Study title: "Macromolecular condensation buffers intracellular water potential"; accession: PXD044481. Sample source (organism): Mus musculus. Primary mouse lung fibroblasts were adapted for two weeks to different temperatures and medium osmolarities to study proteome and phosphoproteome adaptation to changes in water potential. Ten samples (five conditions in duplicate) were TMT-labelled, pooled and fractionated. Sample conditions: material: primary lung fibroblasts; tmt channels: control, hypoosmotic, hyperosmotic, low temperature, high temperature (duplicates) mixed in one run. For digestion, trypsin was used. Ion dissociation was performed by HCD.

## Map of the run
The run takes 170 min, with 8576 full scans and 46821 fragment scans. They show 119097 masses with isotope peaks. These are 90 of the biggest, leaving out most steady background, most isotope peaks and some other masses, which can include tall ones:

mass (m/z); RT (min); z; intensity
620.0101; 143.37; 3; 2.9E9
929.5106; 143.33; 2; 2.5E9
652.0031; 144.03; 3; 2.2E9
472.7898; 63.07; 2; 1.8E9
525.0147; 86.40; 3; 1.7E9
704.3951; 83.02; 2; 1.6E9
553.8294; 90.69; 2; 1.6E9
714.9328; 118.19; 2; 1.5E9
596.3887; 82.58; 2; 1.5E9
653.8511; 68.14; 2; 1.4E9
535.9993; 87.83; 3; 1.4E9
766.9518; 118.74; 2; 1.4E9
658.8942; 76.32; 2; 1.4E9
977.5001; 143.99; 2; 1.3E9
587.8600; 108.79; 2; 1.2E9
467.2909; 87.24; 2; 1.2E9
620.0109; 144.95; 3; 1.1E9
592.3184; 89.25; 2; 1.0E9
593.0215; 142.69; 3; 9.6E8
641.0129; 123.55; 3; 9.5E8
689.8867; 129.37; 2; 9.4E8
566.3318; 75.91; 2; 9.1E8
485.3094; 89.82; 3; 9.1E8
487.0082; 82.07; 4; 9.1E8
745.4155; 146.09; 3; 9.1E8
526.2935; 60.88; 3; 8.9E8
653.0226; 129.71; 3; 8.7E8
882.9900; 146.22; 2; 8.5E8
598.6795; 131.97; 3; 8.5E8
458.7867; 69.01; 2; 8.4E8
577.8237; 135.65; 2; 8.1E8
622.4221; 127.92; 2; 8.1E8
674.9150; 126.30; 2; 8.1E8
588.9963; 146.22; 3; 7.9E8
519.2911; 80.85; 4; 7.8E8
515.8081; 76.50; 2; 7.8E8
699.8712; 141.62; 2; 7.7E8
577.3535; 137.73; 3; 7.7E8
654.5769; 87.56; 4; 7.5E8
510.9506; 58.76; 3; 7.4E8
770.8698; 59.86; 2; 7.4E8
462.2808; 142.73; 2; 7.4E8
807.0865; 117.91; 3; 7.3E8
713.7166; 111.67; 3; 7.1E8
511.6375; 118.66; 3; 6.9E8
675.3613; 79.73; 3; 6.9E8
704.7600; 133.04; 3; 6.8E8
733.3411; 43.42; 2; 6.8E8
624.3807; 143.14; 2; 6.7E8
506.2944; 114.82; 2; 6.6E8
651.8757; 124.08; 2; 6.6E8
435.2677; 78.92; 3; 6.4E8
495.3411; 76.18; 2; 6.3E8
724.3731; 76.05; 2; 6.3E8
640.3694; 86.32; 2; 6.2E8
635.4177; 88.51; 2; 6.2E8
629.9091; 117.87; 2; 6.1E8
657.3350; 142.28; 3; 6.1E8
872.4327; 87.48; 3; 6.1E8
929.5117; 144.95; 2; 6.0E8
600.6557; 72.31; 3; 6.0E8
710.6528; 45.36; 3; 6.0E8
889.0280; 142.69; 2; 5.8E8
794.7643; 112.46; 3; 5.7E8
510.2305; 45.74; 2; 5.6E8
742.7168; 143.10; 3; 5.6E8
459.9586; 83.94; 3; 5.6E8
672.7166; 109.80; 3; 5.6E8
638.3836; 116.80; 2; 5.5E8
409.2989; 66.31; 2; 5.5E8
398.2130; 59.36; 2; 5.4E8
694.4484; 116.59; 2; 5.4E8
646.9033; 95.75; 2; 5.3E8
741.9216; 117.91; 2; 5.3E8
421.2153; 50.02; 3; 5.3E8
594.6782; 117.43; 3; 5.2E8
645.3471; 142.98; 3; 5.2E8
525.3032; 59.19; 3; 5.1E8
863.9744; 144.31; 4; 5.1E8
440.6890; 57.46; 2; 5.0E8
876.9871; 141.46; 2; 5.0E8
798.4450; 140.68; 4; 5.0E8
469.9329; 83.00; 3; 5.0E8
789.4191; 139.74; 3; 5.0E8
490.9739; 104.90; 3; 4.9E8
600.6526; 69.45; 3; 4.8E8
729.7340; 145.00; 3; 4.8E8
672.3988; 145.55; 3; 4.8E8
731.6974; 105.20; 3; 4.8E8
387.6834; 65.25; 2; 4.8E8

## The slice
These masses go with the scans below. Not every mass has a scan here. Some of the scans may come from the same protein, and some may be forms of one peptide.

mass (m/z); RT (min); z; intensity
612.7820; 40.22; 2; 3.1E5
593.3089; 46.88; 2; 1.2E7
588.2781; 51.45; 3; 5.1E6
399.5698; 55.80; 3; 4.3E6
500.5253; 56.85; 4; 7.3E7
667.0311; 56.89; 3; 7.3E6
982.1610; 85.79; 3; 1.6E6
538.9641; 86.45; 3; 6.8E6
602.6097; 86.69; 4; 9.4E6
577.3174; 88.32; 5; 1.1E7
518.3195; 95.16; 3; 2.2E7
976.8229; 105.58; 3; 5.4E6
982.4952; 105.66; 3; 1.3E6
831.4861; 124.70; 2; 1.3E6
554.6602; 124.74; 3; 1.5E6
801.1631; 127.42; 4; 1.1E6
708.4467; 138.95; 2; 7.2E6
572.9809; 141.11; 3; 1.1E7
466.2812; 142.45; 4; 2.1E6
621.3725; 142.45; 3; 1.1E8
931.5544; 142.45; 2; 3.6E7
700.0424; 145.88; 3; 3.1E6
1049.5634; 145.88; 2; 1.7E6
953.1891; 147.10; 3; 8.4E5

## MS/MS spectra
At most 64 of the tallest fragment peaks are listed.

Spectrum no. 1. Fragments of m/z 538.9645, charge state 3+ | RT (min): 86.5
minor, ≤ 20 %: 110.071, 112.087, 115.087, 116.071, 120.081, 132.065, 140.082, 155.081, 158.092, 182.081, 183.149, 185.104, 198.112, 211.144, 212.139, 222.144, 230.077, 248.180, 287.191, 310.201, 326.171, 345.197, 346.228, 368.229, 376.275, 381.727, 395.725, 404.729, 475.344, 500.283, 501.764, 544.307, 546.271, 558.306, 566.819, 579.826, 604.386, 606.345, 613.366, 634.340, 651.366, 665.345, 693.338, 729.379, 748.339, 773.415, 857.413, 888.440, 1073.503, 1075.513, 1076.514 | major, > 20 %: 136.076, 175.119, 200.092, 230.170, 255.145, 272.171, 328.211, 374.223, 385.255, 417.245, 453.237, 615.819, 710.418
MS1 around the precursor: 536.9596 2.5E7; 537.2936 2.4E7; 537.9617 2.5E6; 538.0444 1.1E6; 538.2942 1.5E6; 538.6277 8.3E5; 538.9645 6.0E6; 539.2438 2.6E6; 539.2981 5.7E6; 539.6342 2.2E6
Peptide call: (tmt)-GSPYRDPLDIPR 0.99
Source protein: Carbohydrate sulfotransferase 12 (Chst12, Q99LL3)
Interpreted peaks:
112.087	imm(R-NH3)
136.076	imm(Y)
158.092	y1-NH3
175.119	y1
183.149	internal PL-CO
211.144	internal PL
230.170	whole tag
255.145	y2-NH3
272.171	y2
287.191	b1
326.171	internal DPL
346.228	a2
368.229	y3-NH3
374.223	b2
385.255	y3
395.725	b5++
453.237	b6++
500.283	y4
501.764	b7++
558.306	b8++
606.345	a4
613.366	y5
615.819	b9++
634.340	b4
710.418	y6
773.415	b5-NH3
888.440	b6-NH3

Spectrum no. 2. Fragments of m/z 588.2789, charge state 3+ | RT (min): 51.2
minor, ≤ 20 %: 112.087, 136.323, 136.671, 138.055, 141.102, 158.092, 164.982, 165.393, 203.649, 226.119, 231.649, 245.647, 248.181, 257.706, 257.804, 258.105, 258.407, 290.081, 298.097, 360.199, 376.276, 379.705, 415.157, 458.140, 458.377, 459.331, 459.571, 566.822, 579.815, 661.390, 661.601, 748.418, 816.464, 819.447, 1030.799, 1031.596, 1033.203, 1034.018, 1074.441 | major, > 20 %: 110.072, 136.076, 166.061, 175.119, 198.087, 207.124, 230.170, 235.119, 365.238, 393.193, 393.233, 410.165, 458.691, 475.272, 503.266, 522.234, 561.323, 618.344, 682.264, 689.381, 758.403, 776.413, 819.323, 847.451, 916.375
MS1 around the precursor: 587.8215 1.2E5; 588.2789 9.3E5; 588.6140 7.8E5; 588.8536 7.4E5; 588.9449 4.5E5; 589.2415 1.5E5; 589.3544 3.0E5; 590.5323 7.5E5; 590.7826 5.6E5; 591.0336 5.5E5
Peptide call: (tmt)-YPAGASAPHC(cam)EMSR 0.99
Source protein: Tapasin (Tapbp, Q9R233)
Interpreted peaks:
110.072	imm(H)
112.087	imm(R-NH3)
136.076	imm(Y)
158.092	y1-NH3
175.119	y1
207.124	internal PH-CO
226.119	internal PAG
230.170	whole tag
235.119	internal PH
290.081	internal C(cam)E
298.097	internal HC(cam)
365.238	a1
393.193	y3
393.233	b1
410.165	y6++
458.691	y7++
522.234	y4
561.323	b3
618.344	b4
661.390	a5
682.264	y5
689.381	b5
748.418	a6
758.403	b6-H2O
776.413	b6
819.323	y6
847.451	b7
916.375	y7
1074.441	y9

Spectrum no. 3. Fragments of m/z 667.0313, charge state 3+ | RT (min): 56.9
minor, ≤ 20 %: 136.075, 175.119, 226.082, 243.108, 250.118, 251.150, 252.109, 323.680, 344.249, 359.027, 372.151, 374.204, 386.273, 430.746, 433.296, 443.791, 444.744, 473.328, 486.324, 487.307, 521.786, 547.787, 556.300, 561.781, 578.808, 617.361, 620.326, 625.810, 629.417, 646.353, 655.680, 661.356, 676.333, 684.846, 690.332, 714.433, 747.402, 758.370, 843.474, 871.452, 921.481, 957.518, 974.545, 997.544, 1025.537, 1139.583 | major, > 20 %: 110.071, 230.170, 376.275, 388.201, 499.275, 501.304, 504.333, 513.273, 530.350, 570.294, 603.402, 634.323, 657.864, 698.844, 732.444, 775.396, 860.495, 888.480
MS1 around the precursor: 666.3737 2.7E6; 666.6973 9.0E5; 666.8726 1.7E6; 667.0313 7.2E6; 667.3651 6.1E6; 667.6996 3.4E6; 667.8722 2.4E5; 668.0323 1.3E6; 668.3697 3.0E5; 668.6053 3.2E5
Peptide call: (tmt)-RMEELHNQEVQK(tmt) 0.99
Source protein: Non-POU domain-containing octamer-binding protein (Nono, Q99K48)
Interpreted peaks:
110.071	imm(H)
230.170	whole tag
243.108	internal NQ
251.150	internal LH
252.109	internal HN
323.680	b3++
372.151	internal NQE
376.275	y1
386.273	b1
388.201	b4++
444.744	b5++
486.324	y2-H2O
487.307	y2-NH3
504.333	y2
513.273	b6++
547.787	y7-NH3++
556.300	y7++
561.781	b7-NH3++
570.294	b7++
603.402	y3
625.810	b8-NH3++
634.323	b8++
646.353	b3
661.356	parent-NH3+++
690.332	b9-NH3++
698.844	b9++
714.433	y4-H2O
732.444	y4
747.402	a4
758.370	b4-NH3
775.396	b4
843.474	y5-NH3
860.495	y5
871.452	b5-NH3
888.480	b5
957.518	y6-NH3
974.545	y6
997.544	a6
1025.537	b6
1139.583	b7

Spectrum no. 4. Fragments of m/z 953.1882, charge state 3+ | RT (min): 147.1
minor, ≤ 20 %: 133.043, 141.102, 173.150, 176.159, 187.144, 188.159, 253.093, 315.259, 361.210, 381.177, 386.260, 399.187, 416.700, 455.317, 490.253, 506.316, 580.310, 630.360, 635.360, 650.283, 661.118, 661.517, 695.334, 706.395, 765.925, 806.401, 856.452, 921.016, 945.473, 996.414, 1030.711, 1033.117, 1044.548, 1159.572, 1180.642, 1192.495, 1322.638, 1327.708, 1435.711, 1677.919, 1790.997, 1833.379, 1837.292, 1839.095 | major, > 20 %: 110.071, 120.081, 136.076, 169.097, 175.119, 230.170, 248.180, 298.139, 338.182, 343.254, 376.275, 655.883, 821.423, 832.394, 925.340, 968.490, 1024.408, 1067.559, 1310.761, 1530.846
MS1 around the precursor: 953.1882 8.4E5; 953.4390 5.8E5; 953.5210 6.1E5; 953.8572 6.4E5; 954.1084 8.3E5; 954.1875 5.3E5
Peptide call: (tmt)-LYEADFVLFGYPK(tmt)PENLLRD 0.99
Source protein: Carbohydrate sulfotransferase 12 (Chst12, Q99LL3)
Interpreted peaks:
120.081	imm(F)
136.076	imm(Y)
230.170	whole tag
315.259	a1
343.254	b1
455.317	internal PK(tmt)
506.316	b2
630.360	y5
635.360	b3
655.883	y9++
706.395	b4
765.925	y11++
821.423	b5
856.452	y7
968.490	b6
1067.559	b7
1180.642	b8
1310.761	y9
1327.708	b9
1530.846	y11
1677.919	y12
1790.997	y13
Likely co-fragmented peptide: (tmt)-MEC(cam)C(cam)DVPAETLYDVLHDIEYR, charge 3, m/z 953.10; its peaks: y1 175.119, y2 338.182, b2 490.253, y4 580.310, b3 650.283, y5 695.334, y6 832.394, b5 925.340, y7 945.473, b6 1024.408, y8 1044.548, y9 1159.572, b8 1192.495, y10 1322.638, y11 1435.711

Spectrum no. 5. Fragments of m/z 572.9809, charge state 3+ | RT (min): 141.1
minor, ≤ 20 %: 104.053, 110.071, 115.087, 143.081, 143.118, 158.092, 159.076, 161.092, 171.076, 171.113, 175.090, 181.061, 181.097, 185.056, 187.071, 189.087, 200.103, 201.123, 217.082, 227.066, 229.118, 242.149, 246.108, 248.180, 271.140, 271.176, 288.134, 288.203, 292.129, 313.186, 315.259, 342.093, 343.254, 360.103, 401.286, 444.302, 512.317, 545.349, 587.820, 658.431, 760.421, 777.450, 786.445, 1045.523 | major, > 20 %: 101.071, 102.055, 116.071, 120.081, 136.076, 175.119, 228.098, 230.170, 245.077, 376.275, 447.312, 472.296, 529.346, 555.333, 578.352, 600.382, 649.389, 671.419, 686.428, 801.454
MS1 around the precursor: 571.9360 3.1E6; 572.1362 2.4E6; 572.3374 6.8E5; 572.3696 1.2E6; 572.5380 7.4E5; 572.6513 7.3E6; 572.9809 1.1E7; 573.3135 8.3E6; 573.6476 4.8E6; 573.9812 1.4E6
Peptide call: (tmt)-LETLDEDAAQLLR selected as M+1 0.90
Source protein: Carbohydrate sulfotransferase 12 (Chst12, Q99LL3)
Interpreted peaks:
101.071	imm(Q)
102.055	imm(E)
158.092	y1-NH3
175.119	y1
230.170	whole tag
271.140	internal AAQ
271.176	y2-NH3
288.203	y2
313.186	internal AQL
315.259	a1
342.093	internal DED-H2O
343.254	b1
360.103	internal DED
401.286	y3
444.302	a2
472.296	b2
512.317	y4-NH3
529.346	y4
545.349	a3
555.333	b3-H2O
600.382	y5
658.431	a4
671.419	y6
686.428	b4
786.445	y7
801.454	b5
1045.523	b7

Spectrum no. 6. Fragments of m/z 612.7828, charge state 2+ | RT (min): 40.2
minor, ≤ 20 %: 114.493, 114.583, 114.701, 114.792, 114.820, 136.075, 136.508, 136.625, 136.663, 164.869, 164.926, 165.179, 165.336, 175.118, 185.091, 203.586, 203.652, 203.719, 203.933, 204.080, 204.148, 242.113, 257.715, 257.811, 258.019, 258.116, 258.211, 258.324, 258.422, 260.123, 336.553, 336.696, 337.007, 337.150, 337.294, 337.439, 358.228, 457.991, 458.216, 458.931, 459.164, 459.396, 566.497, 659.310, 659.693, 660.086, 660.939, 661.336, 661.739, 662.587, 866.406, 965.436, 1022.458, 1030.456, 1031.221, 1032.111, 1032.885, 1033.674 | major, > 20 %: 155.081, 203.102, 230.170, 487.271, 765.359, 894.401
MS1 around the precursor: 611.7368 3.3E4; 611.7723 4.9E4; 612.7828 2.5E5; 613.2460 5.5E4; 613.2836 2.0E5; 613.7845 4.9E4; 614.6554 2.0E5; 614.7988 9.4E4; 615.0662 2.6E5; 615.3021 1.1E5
Peptide call: (tmt)-QEYDEAGPS 0.99
Source protein: Actin, aortic smooth muscle (Acta2, P62737) (or a close relative)
Interpreted peaks:
136.075	imm(Y)
185.091	y2-H2O
203.102	y2
230.170	whole tag
242.113	y3-H2O
260.123	y3
358.228	b1
487.271	b2
765.359	b4
866.406	a5
894.401	b5
965.436	b6
1022.458	b7

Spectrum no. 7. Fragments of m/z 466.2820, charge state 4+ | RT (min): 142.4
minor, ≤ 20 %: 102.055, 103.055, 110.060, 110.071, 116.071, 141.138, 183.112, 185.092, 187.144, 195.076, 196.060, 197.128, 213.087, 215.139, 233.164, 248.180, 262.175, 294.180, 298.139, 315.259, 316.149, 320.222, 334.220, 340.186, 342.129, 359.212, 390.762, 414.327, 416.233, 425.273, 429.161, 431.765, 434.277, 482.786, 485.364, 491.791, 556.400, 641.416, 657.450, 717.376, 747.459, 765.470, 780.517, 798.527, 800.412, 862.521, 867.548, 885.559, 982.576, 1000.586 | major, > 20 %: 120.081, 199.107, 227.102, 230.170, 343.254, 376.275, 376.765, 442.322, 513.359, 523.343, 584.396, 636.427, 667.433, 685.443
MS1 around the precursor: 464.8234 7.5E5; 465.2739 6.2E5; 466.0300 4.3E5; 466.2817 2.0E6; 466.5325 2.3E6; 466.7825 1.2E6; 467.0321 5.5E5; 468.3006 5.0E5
Peptide call: (tmt)-IVAATLSDPELFK(tmt) 0.99
Source protein: Aspartate aminotransferase, cytoplasmic (Got1, P05201)
Interpreted peaks:
102.055	imm(E)
120.081	imm(F)
185.092	internal DP-CO
187.144	internal TL-CO
197.128	internal TL-H2O
199.107	internal PE-CO
213.087	internal DP
215.139	internal TL
227.102	internal PE
230.170	whole tag
262.175	y2++
298.139	internal LSD-H2O
315.259	a1
316.149	internal LSD
340.186	internal PEL
342.129	internal DPE
343.254	b1
376.275	y1
414.327	a2
429.161	internal SDPE
431.765	y5++
442.322	b2
485.364	a3
513.359	b3
523.343	y2
556.400	a4
584.396	b4
636.427	y3
657.450	a5
667.433	b5-H2O
685.443	b5
747.459	y4-H2O
765.470	y4
780.517	b6-H2O
798.527	b6
862.521	y5
867.548	b7-H2O
885.559	b7
982.576	b8-H2O
1000.586	b8

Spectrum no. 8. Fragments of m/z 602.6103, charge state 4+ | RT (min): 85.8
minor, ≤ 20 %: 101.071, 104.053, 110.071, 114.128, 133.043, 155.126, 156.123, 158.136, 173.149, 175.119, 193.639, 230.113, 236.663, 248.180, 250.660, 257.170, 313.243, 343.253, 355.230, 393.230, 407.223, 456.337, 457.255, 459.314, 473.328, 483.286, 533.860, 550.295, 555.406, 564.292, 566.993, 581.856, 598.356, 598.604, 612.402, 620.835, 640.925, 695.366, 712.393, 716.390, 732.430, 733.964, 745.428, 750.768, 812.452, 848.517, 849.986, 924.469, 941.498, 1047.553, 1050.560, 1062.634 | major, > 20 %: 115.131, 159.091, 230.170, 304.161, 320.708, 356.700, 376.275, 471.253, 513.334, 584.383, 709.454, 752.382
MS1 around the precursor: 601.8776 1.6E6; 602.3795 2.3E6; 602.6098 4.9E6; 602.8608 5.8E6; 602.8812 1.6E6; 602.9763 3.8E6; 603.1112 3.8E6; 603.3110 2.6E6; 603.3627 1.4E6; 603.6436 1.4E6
Peptide call: (tmt)-RNPDTQWITK(tmt)PVHK(tmt) 0.99
Source protein: Large ribosomal subunit protein eL15 (Rpl15, Q9CZM2)
Interpreted peaks:
101.071	imm(Q)
110.071	imm(H)
159.091	imm(W)
193.639	b1++
230.113	internal TQ
230.170	whole tag
250.660	b2++
257.170	y2++
355.230	y4++
356.700	b4++
376.275	y1
407.223	b5++
459.314	internal TK(tmt)
471.253	b6++
483.286	b2-NH3
513.334	y2
533.860	y5++
564.292	b7++
566.993	b10+++
584.383	y6++
598.356	parent-NH3++++
598.604	parent-NH3++++ iso1
612.402	y3
620.835	b8++
640.925	y7++
695.366	b4-NH3
709.454	y4
712.393	b4
733.964	y8++
848.517	y10++
849.986	b10++
924.469	b6-NH3
941.498	b6

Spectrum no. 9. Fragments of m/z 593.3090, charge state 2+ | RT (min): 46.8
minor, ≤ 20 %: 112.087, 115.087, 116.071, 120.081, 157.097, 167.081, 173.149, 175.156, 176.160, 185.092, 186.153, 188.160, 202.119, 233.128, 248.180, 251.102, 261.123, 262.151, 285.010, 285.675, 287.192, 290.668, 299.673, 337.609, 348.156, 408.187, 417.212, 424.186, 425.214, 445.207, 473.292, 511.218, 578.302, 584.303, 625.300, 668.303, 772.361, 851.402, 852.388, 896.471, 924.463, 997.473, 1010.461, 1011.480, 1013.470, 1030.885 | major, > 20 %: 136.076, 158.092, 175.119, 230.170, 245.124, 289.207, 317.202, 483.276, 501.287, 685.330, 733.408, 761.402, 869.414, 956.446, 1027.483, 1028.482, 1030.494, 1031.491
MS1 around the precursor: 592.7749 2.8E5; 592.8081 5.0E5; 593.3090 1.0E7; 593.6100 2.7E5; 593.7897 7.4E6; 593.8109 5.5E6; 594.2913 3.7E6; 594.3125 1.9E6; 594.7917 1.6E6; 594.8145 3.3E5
Peptide call: (tmt)-SPSPYYSR 0.99
Source protein: Transformer-2 protein homolog alpha (Tra2a, Q6PFR5) (or a close relative)
Interpreted peaks:
112.087	imm(R-NH3)
136.076	imm(Y)
157.097	internal PS-CO
158.092	y1-NH3
167.081	internal PS-H2O
175.119	y1
185.092	internal PS
230.170	whole tag
233.128	internal PY-CO
245.124	y2-NH3
251.102	internal YS
261.123	internal PY
262.151	y2
289.207	a1
317.202	b1
348.156	internal SPY
408.187	y3-NH3
424.186	internal PYY
425.214	y3
445.207	internal PSPY
473.292	a3
483.276	b3-H2O
501.287	b3
511.218	internal SPYY
584.303	parent-H2O++
668.303	y5-NH3
685.330	y5
733.408	a5
761.402	b5
772.361	y6
851.402	y7-H2O
852.388	y7-NH3
869.414	y7
896.471	a6
924.463	b6

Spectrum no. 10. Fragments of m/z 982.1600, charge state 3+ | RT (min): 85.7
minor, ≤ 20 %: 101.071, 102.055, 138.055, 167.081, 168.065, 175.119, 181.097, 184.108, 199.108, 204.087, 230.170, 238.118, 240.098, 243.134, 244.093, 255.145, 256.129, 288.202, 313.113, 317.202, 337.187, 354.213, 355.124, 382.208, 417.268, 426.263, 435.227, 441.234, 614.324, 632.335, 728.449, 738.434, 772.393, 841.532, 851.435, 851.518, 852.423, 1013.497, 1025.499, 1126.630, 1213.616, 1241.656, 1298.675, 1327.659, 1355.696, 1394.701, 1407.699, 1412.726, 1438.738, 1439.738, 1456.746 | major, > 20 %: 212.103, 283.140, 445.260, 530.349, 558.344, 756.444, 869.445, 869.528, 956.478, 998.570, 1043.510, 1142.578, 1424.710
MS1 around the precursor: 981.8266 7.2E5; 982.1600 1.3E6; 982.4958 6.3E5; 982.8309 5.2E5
Peptide call: (tmt)-SQLPTLEQDGGTPNAVSSPGM(ox)SQELR 0.90
Source protein: Transcriptional coactivator YAP1 (Yap1, P46938)
Interpreted peaks:
101.071	imm(Q)
102.055	imm(E)
175.119	y1
181.097	internal PT-H2O
184.108	internal PN-CO
199.108	internal PT
212.103	internal PN
230.170	whole tag
238.118	internal GTP-H2O
243.134	internal LE
244.093	internal QD
256.129	internal GTP
283.140	internal PNA
288.202	y2
317.202	b1
382.208	internal PNAV
417.268	a2
441.234	internal PTLE
445.260	b2
530.349	a3
558.344	b3
614.324	y5-H2O
632.335	y5
728.449	a5
738.434	b5-H2O
756.444	b5
772.393	y7-CH4SO
841.532	a6
851.518	b6-H2O
869.445	y8-CH4SO
869.528	b6
956.478	y9-CH4SO
998.570	b7
1043.510	y10-CH4SO
1126.630	b8
1142.578	y11-CH4SO
1213.616	y12-CH4SO
1241.656	b9
1298.675	b10
1327.659	y13-CH4SO
1355.696	b11
1424.710	y14-CH4SO
1438.738	b12-H2O
1439.738	b12-H2O iso1
1456.746	b12

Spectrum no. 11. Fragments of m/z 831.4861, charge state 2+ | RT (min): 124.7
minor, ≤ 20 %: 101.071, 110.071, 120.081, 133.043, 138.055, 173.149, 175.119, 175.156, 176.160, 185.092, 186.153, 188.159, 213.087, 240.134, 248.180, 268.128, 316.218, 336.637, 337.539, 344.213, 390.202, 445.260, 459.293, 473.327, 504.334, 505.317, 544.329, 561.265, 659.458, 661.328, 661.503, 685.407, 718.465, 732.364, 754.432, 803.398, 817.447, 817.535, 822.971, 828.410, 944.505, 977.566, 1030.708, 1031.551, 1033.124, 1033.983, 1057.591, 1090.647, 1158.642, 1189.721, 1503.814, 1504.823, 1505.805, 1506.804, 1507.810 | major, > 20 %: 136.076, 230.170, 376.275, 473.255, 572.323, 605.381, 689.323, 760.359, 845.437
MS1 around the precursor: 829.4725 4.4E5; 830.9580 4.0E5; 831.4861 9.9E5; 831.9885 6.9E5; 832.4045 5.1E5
Peptide call: (tmt)-NEVLC(cam)VLTQK(tmt) 0.99
Source protein: Gasdermin-E (Gsdme, Q9Z2D3)
Interpreted peaks:
101.071	imm(Q)
133.043	imm(C(cam))
230.170	whole tag
316.218	a1
344.213	b1
376.275	y1
445.260	a2
473.255	b2
504.334	y2
544.329	a3
572.323	b3
605.381	y3
685.407	b4
718.465	y4
817.447	a5
817.535	y5
822.971	parent-NH3++
828.410	b5-NH3
845.437	b5
944.505	b6
977.566	y6
1057.591	b7
1090.647	y7
1158.642	b8
1189.721	y8

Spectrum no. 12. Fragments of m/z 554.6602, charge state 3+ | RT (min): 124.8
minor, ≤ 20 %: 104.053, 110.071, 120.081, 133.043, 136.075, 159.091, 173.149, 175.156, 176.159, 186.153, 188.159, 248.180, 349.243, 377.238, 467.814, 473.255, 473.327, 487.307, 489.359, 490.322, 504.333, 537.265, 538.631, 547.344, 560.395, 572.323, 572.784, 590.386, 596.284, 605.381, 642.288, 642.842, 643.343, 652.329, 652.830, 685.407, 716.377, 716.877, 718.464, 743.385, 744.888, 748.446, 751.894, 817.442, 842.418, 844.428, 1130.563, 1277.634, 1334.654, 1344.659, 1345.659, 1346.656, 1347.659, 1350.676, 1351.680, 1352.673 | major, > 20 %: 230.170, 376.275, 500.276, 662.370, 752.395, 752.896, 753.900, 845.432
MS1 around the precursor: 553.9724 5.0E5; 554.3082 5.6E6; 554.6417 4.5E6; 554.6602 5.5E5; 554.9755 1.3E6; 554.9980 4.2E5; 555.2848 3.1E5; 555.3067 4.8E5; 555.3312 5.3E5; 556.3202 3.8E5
The same neutral mass as scan 11, in a different charge state and at about the same time. The peaks in common include scan 11's b2, b3, b4, b5, y1, y2, y3 and y4.
Peptide call: (tmt)-NEVLC(cam)VLTQK(tmt) 0.99
Source protein: Gasdermin-E (Gsdme, Q9Z2D3)
Interpreted peaks:
133.043	imm(C(cam))
230.170	whole tag
376.275	y1
473.255	b2
487.307	y2-NH3
504.333	y2
572.323	b3
605.381	y3
685.407	b4
718.464	y4
817.442	a5
845.432	b5

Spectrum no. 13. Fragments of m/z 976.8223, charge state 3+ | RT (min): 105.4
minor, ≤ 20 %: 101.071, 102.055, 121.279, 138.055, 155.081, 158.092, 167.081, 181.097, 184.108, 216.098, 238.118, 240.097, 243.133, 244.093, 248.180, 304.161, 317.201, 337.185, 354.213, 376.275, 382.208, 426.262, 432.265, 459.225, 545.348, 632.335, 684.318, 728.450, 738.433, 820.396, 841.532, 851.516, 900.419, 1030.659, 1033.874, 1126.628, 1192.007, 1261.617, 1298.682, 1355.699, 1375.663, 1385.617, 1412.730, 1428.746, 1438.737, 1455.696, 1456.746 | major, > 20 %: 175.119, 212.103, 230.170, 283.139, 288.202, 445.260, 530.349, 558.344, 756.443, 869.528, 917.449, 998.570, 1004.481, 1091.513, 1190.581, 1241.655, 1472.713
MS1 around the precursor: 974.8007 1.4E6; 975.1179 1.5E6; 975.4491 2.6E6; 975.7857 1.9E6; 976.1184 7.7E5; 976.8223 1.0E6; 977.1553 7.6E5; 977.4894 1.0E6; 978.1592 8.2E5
Against scan 10, the neutral mass is about 16.01 Da lighter. Shared peaks include that scan's b8, b9, b10, b11, b12, y1, y2 and y5.
Peptide call: (tmt)-SQLPTLEQDGGTPNAVSSPGMSQELR 0.99
Source protein: Transcriptional coactivator YAP1 (Yap1, P46938)
Interpreted peaks:
101.071	imm(Q)
102.055	imm(E)
155.081	internal PG
158.092	y1-NH3
175.119	y1
184.108	internal PN-CO
212.103	internal PN
216.098	internal SQ
230.170	whole tag
243.133	internal LE
244.093	internal QD
283.139	internal PNA
288.202	y2
317.201	b1
382.208	internal PNAV
445.260	b2
459.225	y8++
530.349	a3
558.344	b3
632.335	y5
684.318	internal PTLEQD
728.450	a5
738.433	b5-H2O
756.443	b5
820.396	y7
841.532	a6
851.516	b6-H2O
869.528	b6
900.419	y8-NH3
917.449	y8
998.570	b7
1004.481	y9
1091.513	y10
1126.628	b8
1190.581	y11
1241.655	b9
1261.617	y12
1298.682	b10
1355.699	b11
1375.663	y13
1428.746	a12
1438.737	b12-H2O
1455.696	y14-NH3
1456.746	b12
1472.713	y14

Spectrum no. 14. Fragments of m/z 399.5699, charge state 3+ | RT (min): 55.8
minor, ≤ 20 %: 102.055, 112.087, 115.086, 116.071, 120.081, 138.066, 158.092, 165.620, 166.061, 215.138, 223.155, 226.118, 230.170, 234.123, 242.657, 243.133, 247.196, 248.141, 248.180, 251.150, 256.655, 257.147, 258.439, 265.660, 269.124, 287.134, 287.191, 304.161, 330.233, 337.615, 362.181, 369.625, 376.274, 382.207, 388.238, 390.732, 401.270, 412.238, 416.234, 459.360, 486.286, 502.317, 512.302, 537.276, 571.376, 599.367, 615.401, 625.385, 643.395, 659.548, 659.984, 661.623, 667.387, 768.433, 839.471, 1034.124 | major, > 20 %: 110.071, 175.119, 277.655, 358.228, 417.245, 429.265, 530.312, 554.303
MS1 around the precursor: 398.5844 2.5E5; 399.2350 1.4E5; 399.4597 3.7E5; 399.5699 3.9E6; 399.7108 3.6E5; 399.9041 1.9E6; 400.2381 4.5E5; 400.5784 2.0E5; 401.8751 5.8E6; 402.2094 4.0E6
Peptide call: (tmt)-QATLHLER 0.99
Source protein: Gasdermin-E (Gsdme, Q9Z2D3)
Interpreted peaks:
102.055	imm(E)
110.071	imm(H)
112.087	imm(R-NH3)
158.092	y1-NH3
175.119	y1
215.138	internal TL
223.155	internal LH-CO
230.170	whole tag
243.133	internal LE
251.150	internal LH
277.655	y4++
287.134	y2-NH3
304.161	y2
330.233	a1
358.228	b1
390.732	b5++
401.270	a2
412.238	b2-NH3
417.245	y3
429.265	b2
502.317	a3
512.302	b3-H2O
530.312	b3
537.276	y4-NH3
554.303	y4
615.401	a4
625.385	b4-H2O
643.395	b4
667.387	y5
768.433	y6
839.471	y7

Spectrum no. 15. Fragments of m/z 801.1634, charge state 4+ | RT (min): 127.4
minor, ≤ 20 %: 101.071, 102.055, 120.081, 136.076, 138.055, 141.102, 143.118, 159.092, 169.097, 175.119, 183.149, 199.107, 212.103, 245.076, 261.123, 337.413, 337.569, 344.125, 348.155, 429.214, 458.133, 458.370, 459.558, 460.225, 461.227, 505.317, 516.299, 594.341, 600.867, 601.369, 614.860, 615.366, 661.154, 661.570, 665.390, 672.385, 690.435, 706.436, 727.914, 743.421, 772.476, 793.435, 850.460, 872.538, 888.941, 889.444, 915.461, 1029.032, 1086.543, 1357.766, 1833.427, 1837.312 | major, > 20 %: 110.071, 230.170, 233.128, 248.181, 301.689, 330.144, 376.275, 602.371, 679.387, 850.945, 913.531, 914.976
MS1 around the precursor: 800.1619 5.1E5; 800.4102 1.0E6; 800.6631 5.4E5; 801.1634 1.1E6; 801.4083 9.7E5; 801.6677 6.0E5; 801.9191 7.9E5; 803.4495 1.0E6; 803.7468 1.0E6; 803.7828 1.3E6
Peptide call: (tmt)-TTFPRPVTVEPMDQLDDEEGLPEK(tmt) 0.99
Source protein: Non-POU domain-containing octamer-binding protein (Nono, Q99K48)
Interpreted peaks:
101.071	imm(Q)
102.055	imm(E)
120.081	imm(F)
230.170	whole tag
245.076	internal DE
301.689	y3++
344.125	internal PMD
376.275	y1
505.317	y2
602.371	y3
614.860	b9++
615.366	b9++ iso1
679.387	b10++
727.914	b11++
772.476	y5
793.435	b12++
850.945	b13++
914.976	b14++
1029.032	b16++
1086.543	b17++
1357.766	b10

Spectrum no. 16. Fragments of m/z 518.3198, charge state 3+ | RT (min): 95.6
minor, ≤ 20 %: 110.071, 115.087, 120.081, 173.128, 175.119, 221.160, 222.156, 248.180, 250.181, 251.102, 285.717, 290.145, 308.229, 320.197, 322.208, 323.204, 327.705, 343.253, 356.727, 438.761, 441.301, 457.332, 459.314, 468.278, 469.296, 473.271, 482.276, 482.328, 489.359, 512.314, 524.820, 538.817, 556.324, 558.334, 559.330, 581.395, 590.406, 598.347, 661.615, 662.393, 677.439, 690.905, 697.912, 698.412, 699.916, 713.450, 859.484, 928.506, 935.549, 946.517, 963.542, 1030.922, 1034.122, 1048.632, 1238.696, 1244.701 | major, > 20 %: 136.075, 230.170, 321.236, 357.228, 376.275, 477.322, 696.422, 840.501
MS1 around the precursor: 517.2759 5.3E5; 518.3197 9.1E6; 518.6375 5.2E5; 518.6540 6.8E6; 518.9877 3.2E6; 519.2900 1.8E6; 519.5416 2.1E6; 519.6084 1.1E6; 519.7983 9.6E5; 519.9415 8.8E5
Peptide call: (tmt)-IRVDYSITK(tmt) 0.99
Source protein: Transformer-2 protein homolog alpha (Tra2a, Q6PFR5)
Interpreted peaks:
136.075	imm(Y)
230.170	whole tag
250.181	b2++
251.102	internal YS
343.253	b1
357.228	b4++
376.275	y1
438.761	b5++
459.314	y2-H2O
473.271	b6-H2O++
477.322	y2
482.276	b6++
482.328	b2-NH3
512.314	parent-H2O+++
538.817	b7++
581.395	b3-NH3
590.406	y3
677.439	y4
696.422	b4-NH3
713.450	b4
840.501	y5
859.484	b5-NH3
935.549	a6
946.517	b6-NH3
963.542	b6

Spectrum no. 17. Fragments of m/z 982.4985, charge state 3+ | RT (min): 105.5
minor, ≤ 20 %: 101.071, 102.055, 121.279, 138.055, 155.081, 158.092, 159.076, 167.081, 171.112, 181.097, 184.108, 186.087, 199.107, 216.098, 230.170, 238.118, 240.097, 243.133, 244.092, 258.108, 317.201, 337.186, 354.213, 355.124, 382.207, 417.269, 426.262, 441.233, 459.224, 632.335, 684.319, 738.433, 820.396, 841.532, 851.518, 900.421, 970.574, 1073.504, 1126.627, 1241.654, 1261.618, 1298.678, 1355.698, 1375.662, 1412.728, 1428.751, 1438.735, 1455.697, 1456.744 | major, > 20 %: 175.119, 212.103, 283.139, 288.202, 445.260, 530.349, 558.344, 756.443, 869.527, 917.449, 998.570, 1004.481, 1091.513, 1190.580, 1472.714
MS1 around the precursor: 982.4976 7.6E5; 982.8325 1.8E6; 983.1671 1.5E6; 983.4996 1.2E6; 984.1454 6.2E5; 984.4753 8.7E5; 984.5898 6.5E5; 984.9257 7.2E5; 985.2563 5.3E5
Peptide call: (tmt)-SQLPTLEQDGGTP(ox)NAVSSPGMSQELR selected as M+1 0.90
Source protein: Transcriptional coactivator YAP1 (Yap1, P46938)
Interpreted peaks:
101.071	imm(Q)
102.055	imm(E)
155.081	internal PG
158.092	y1-NH3
159.076	internal GT
171.112	internal AV
175.119	y1
181.097	internal PT-H2O
186.087	internal NA
199.107	internal PT
216.098	internal SQ
230.170	whole tag
240.097	internal EQ-H2O
243.133	internal LE
244.092	internal QD
258.108	internal EQ
288.202	y2
317.201	b1
417.269	a2
441.233	internal PTLE
445.260	b2
459.224	y8++
530.349	a3
558.344	b3
632.335	y5
684.319	internal PTLEQD
738.433	b5-H2O
756.443	b5
820.396	y7
841.532	a6
851.518	b6-H2O
869.527	b6
900.421	y8-NH3
917.449	y8
970.574	a7
998.570	b7
1004.481	y9
1073.504	y10-H2O
1091.513	y10
1126.627	b8
1190.580	y11
1241.654	b9
1261.618	y12
1298.678	b10
1355.698	b11
1375.662	y13
1428.751	a12
1438.735	b12-H2O
1456.744	b12

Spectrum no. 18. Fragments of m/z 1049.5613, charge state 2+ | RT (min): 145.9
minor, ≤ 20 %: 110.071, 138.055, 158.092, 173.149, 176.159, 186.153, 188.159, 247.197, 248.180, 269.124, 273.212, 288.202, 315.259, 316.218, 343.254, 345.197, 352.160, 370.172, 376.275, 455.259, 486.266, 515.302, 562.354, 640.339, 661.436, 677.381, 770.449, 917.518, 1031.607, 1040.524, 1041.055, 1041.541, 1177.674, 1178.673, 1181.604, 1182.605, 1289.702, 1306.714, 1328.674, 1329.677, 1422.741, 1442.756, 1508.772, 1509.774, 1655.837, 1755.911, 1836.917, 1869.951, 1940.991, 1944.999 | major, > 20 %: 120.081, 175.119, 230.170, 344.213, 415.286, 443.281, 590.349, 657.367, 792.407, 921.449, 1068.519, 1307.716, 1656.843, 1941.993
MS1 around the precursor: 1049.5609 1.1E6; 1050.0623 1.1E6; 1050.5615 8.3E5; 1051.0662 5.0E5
Peptide call: (tmt)-NVFSDEFIFLPGNTLR 0.99
Source protein: Dihydroxyacetone phosphate acyltransferase (Gnpat, P98192)
Interpreted peaks:
120.081	imm(F)
158.092	y1-NH3
175.119	y1
230.170	whole tag
269.124	internal PGN
288.202	y2
316.218	a1
344.213	b1
370.172	internal PGNT
415.286	a2
443.281	b2
486.266	y4-NH3
562.354	a3
590.349	b3
640.339	y6-NH3
657.367	y6
677.381	b4
770.449	y7
792.407	b5
917.518	y8
921.449	b6
1040.524	a7
1041.055	parent-NH3++
1068.519	b7
1177.674	y10
1181.604	b8
1182.605	b8 iso1
1306.714	y11
1328.674	b9
1329.677	b9 iso1
1508.772	y13
1655.837	y14

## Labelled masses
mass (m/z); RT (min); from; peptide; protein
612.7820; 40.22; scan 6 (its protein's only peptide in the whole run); (tmt)-QEYDEAGPS; Acta2 (or a close relative) (rests on one peptide)
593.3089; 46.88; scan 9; (tmt)-SPSPYYSR; Tra2a (or a close relative)
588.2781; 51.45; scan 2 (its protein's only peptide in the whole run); (tmt)-YPAGASAPHC(cam)EMSR; Tapbp (rests on one peptide)
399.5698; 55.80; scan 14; (tmt)-QATLHLER; Gsdme
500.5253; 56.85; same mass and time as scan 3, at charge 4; (tmt)-RMEELHNQEVQK(tmt); Nono
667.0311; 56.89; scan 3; (tmt)-RMEELHNQEVQK(tmt); Nono
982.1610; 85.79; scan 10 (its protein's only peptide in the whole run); (tmt)-SQLPTLEQDGGTPNAVSSPGM(ox)SQELR; Yap1 (rests on one peptide)
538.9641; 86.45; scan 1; (tmt)-GSPYRDPLDIPR; Chst12
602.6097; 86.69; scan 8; (tmt)-RNPDTQWITK(tmt)PVHK(tmt); Rpl15
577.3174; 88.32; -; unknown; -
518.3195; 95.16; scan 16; (tmt)-IRVDYSITK(tmt); Tra2a
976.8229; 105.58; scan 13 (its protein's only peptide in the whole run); (tmt)-SQLPTLEQDGGTPNAVSSPGMSQELR; Yap1 (rests on one peptide)
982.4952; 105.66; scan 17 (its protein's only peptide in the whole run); (tmt)-SQLPTLEQDGGTP(ox)NAVSSPGMSQELR selected as M+1; Yap1 (rests on one peptide)
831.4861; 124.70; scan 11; (tmt)-NEVLC(cam)VLTQK(tmt); Gsdme
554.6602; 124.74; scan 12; (tmt)-NEVLC(cam)VLTQK(tmt); Gsdme
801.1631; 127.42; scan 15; (tmt)-TTFPRPVTVEPMDQLDDEEGLPEK(tmt); Nono
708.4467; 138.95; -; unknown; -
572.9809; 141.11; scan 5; (tmt)-LETLDEDAAQLLR selected as M+1; Chst12
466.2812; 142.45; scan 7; (tmt)-IVAATLSDPELFK(tmt); Got1
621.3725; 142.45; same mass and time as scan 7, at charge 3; (tmt)-IVAATLSDPELFK(tmt); Got1
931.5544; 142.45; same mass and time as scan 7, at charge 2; (tmt)-IVAATLSDPELFK(tmt); Got1
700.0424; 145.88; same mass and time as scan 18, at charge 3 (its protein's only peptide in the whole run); (tmt)-NVFSDEFIFLPGNTLR; Gnpat (rests on one peptide)
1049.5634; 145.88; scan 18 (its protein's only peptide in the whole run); (tmt)-NVFSDEFIFLPGNTLR; Gnpat (rests on one peptide)
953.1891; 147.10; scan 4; (tmt)-LYEADFVLFGYPK(tmt)PENLLRD; Chst12

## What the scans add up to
- Scans 1, 4 and 5: 3 peptides of Carbohydrate sulfotransferase 12 (Chst12, Q99LL3). These scans cover residues 198-209, 347-359 and 400-419 of its 419 residues.
- Scans 3 and 15: 2 peptides of Non-POU domain-containing octamer-binding protein (Nono, Q99K48). These scans cover residues 218-241 and 327-338 of its 473 residues.
- Scans 9 and 16: 2 peptides of Transformer-2 protein homolog alpha (Tra2a, Q6PFR5). These scans cover residues 188-196 and 259-266 of its 281 residues. 1 of the peptides could also come from a close relative.
- Scans 11, 12 and 14: 2 peptides of Gasdermin-E (Gsdme, Q9Z2D3). These scans cover residues 152-161 and 287-294 of its 512 residues.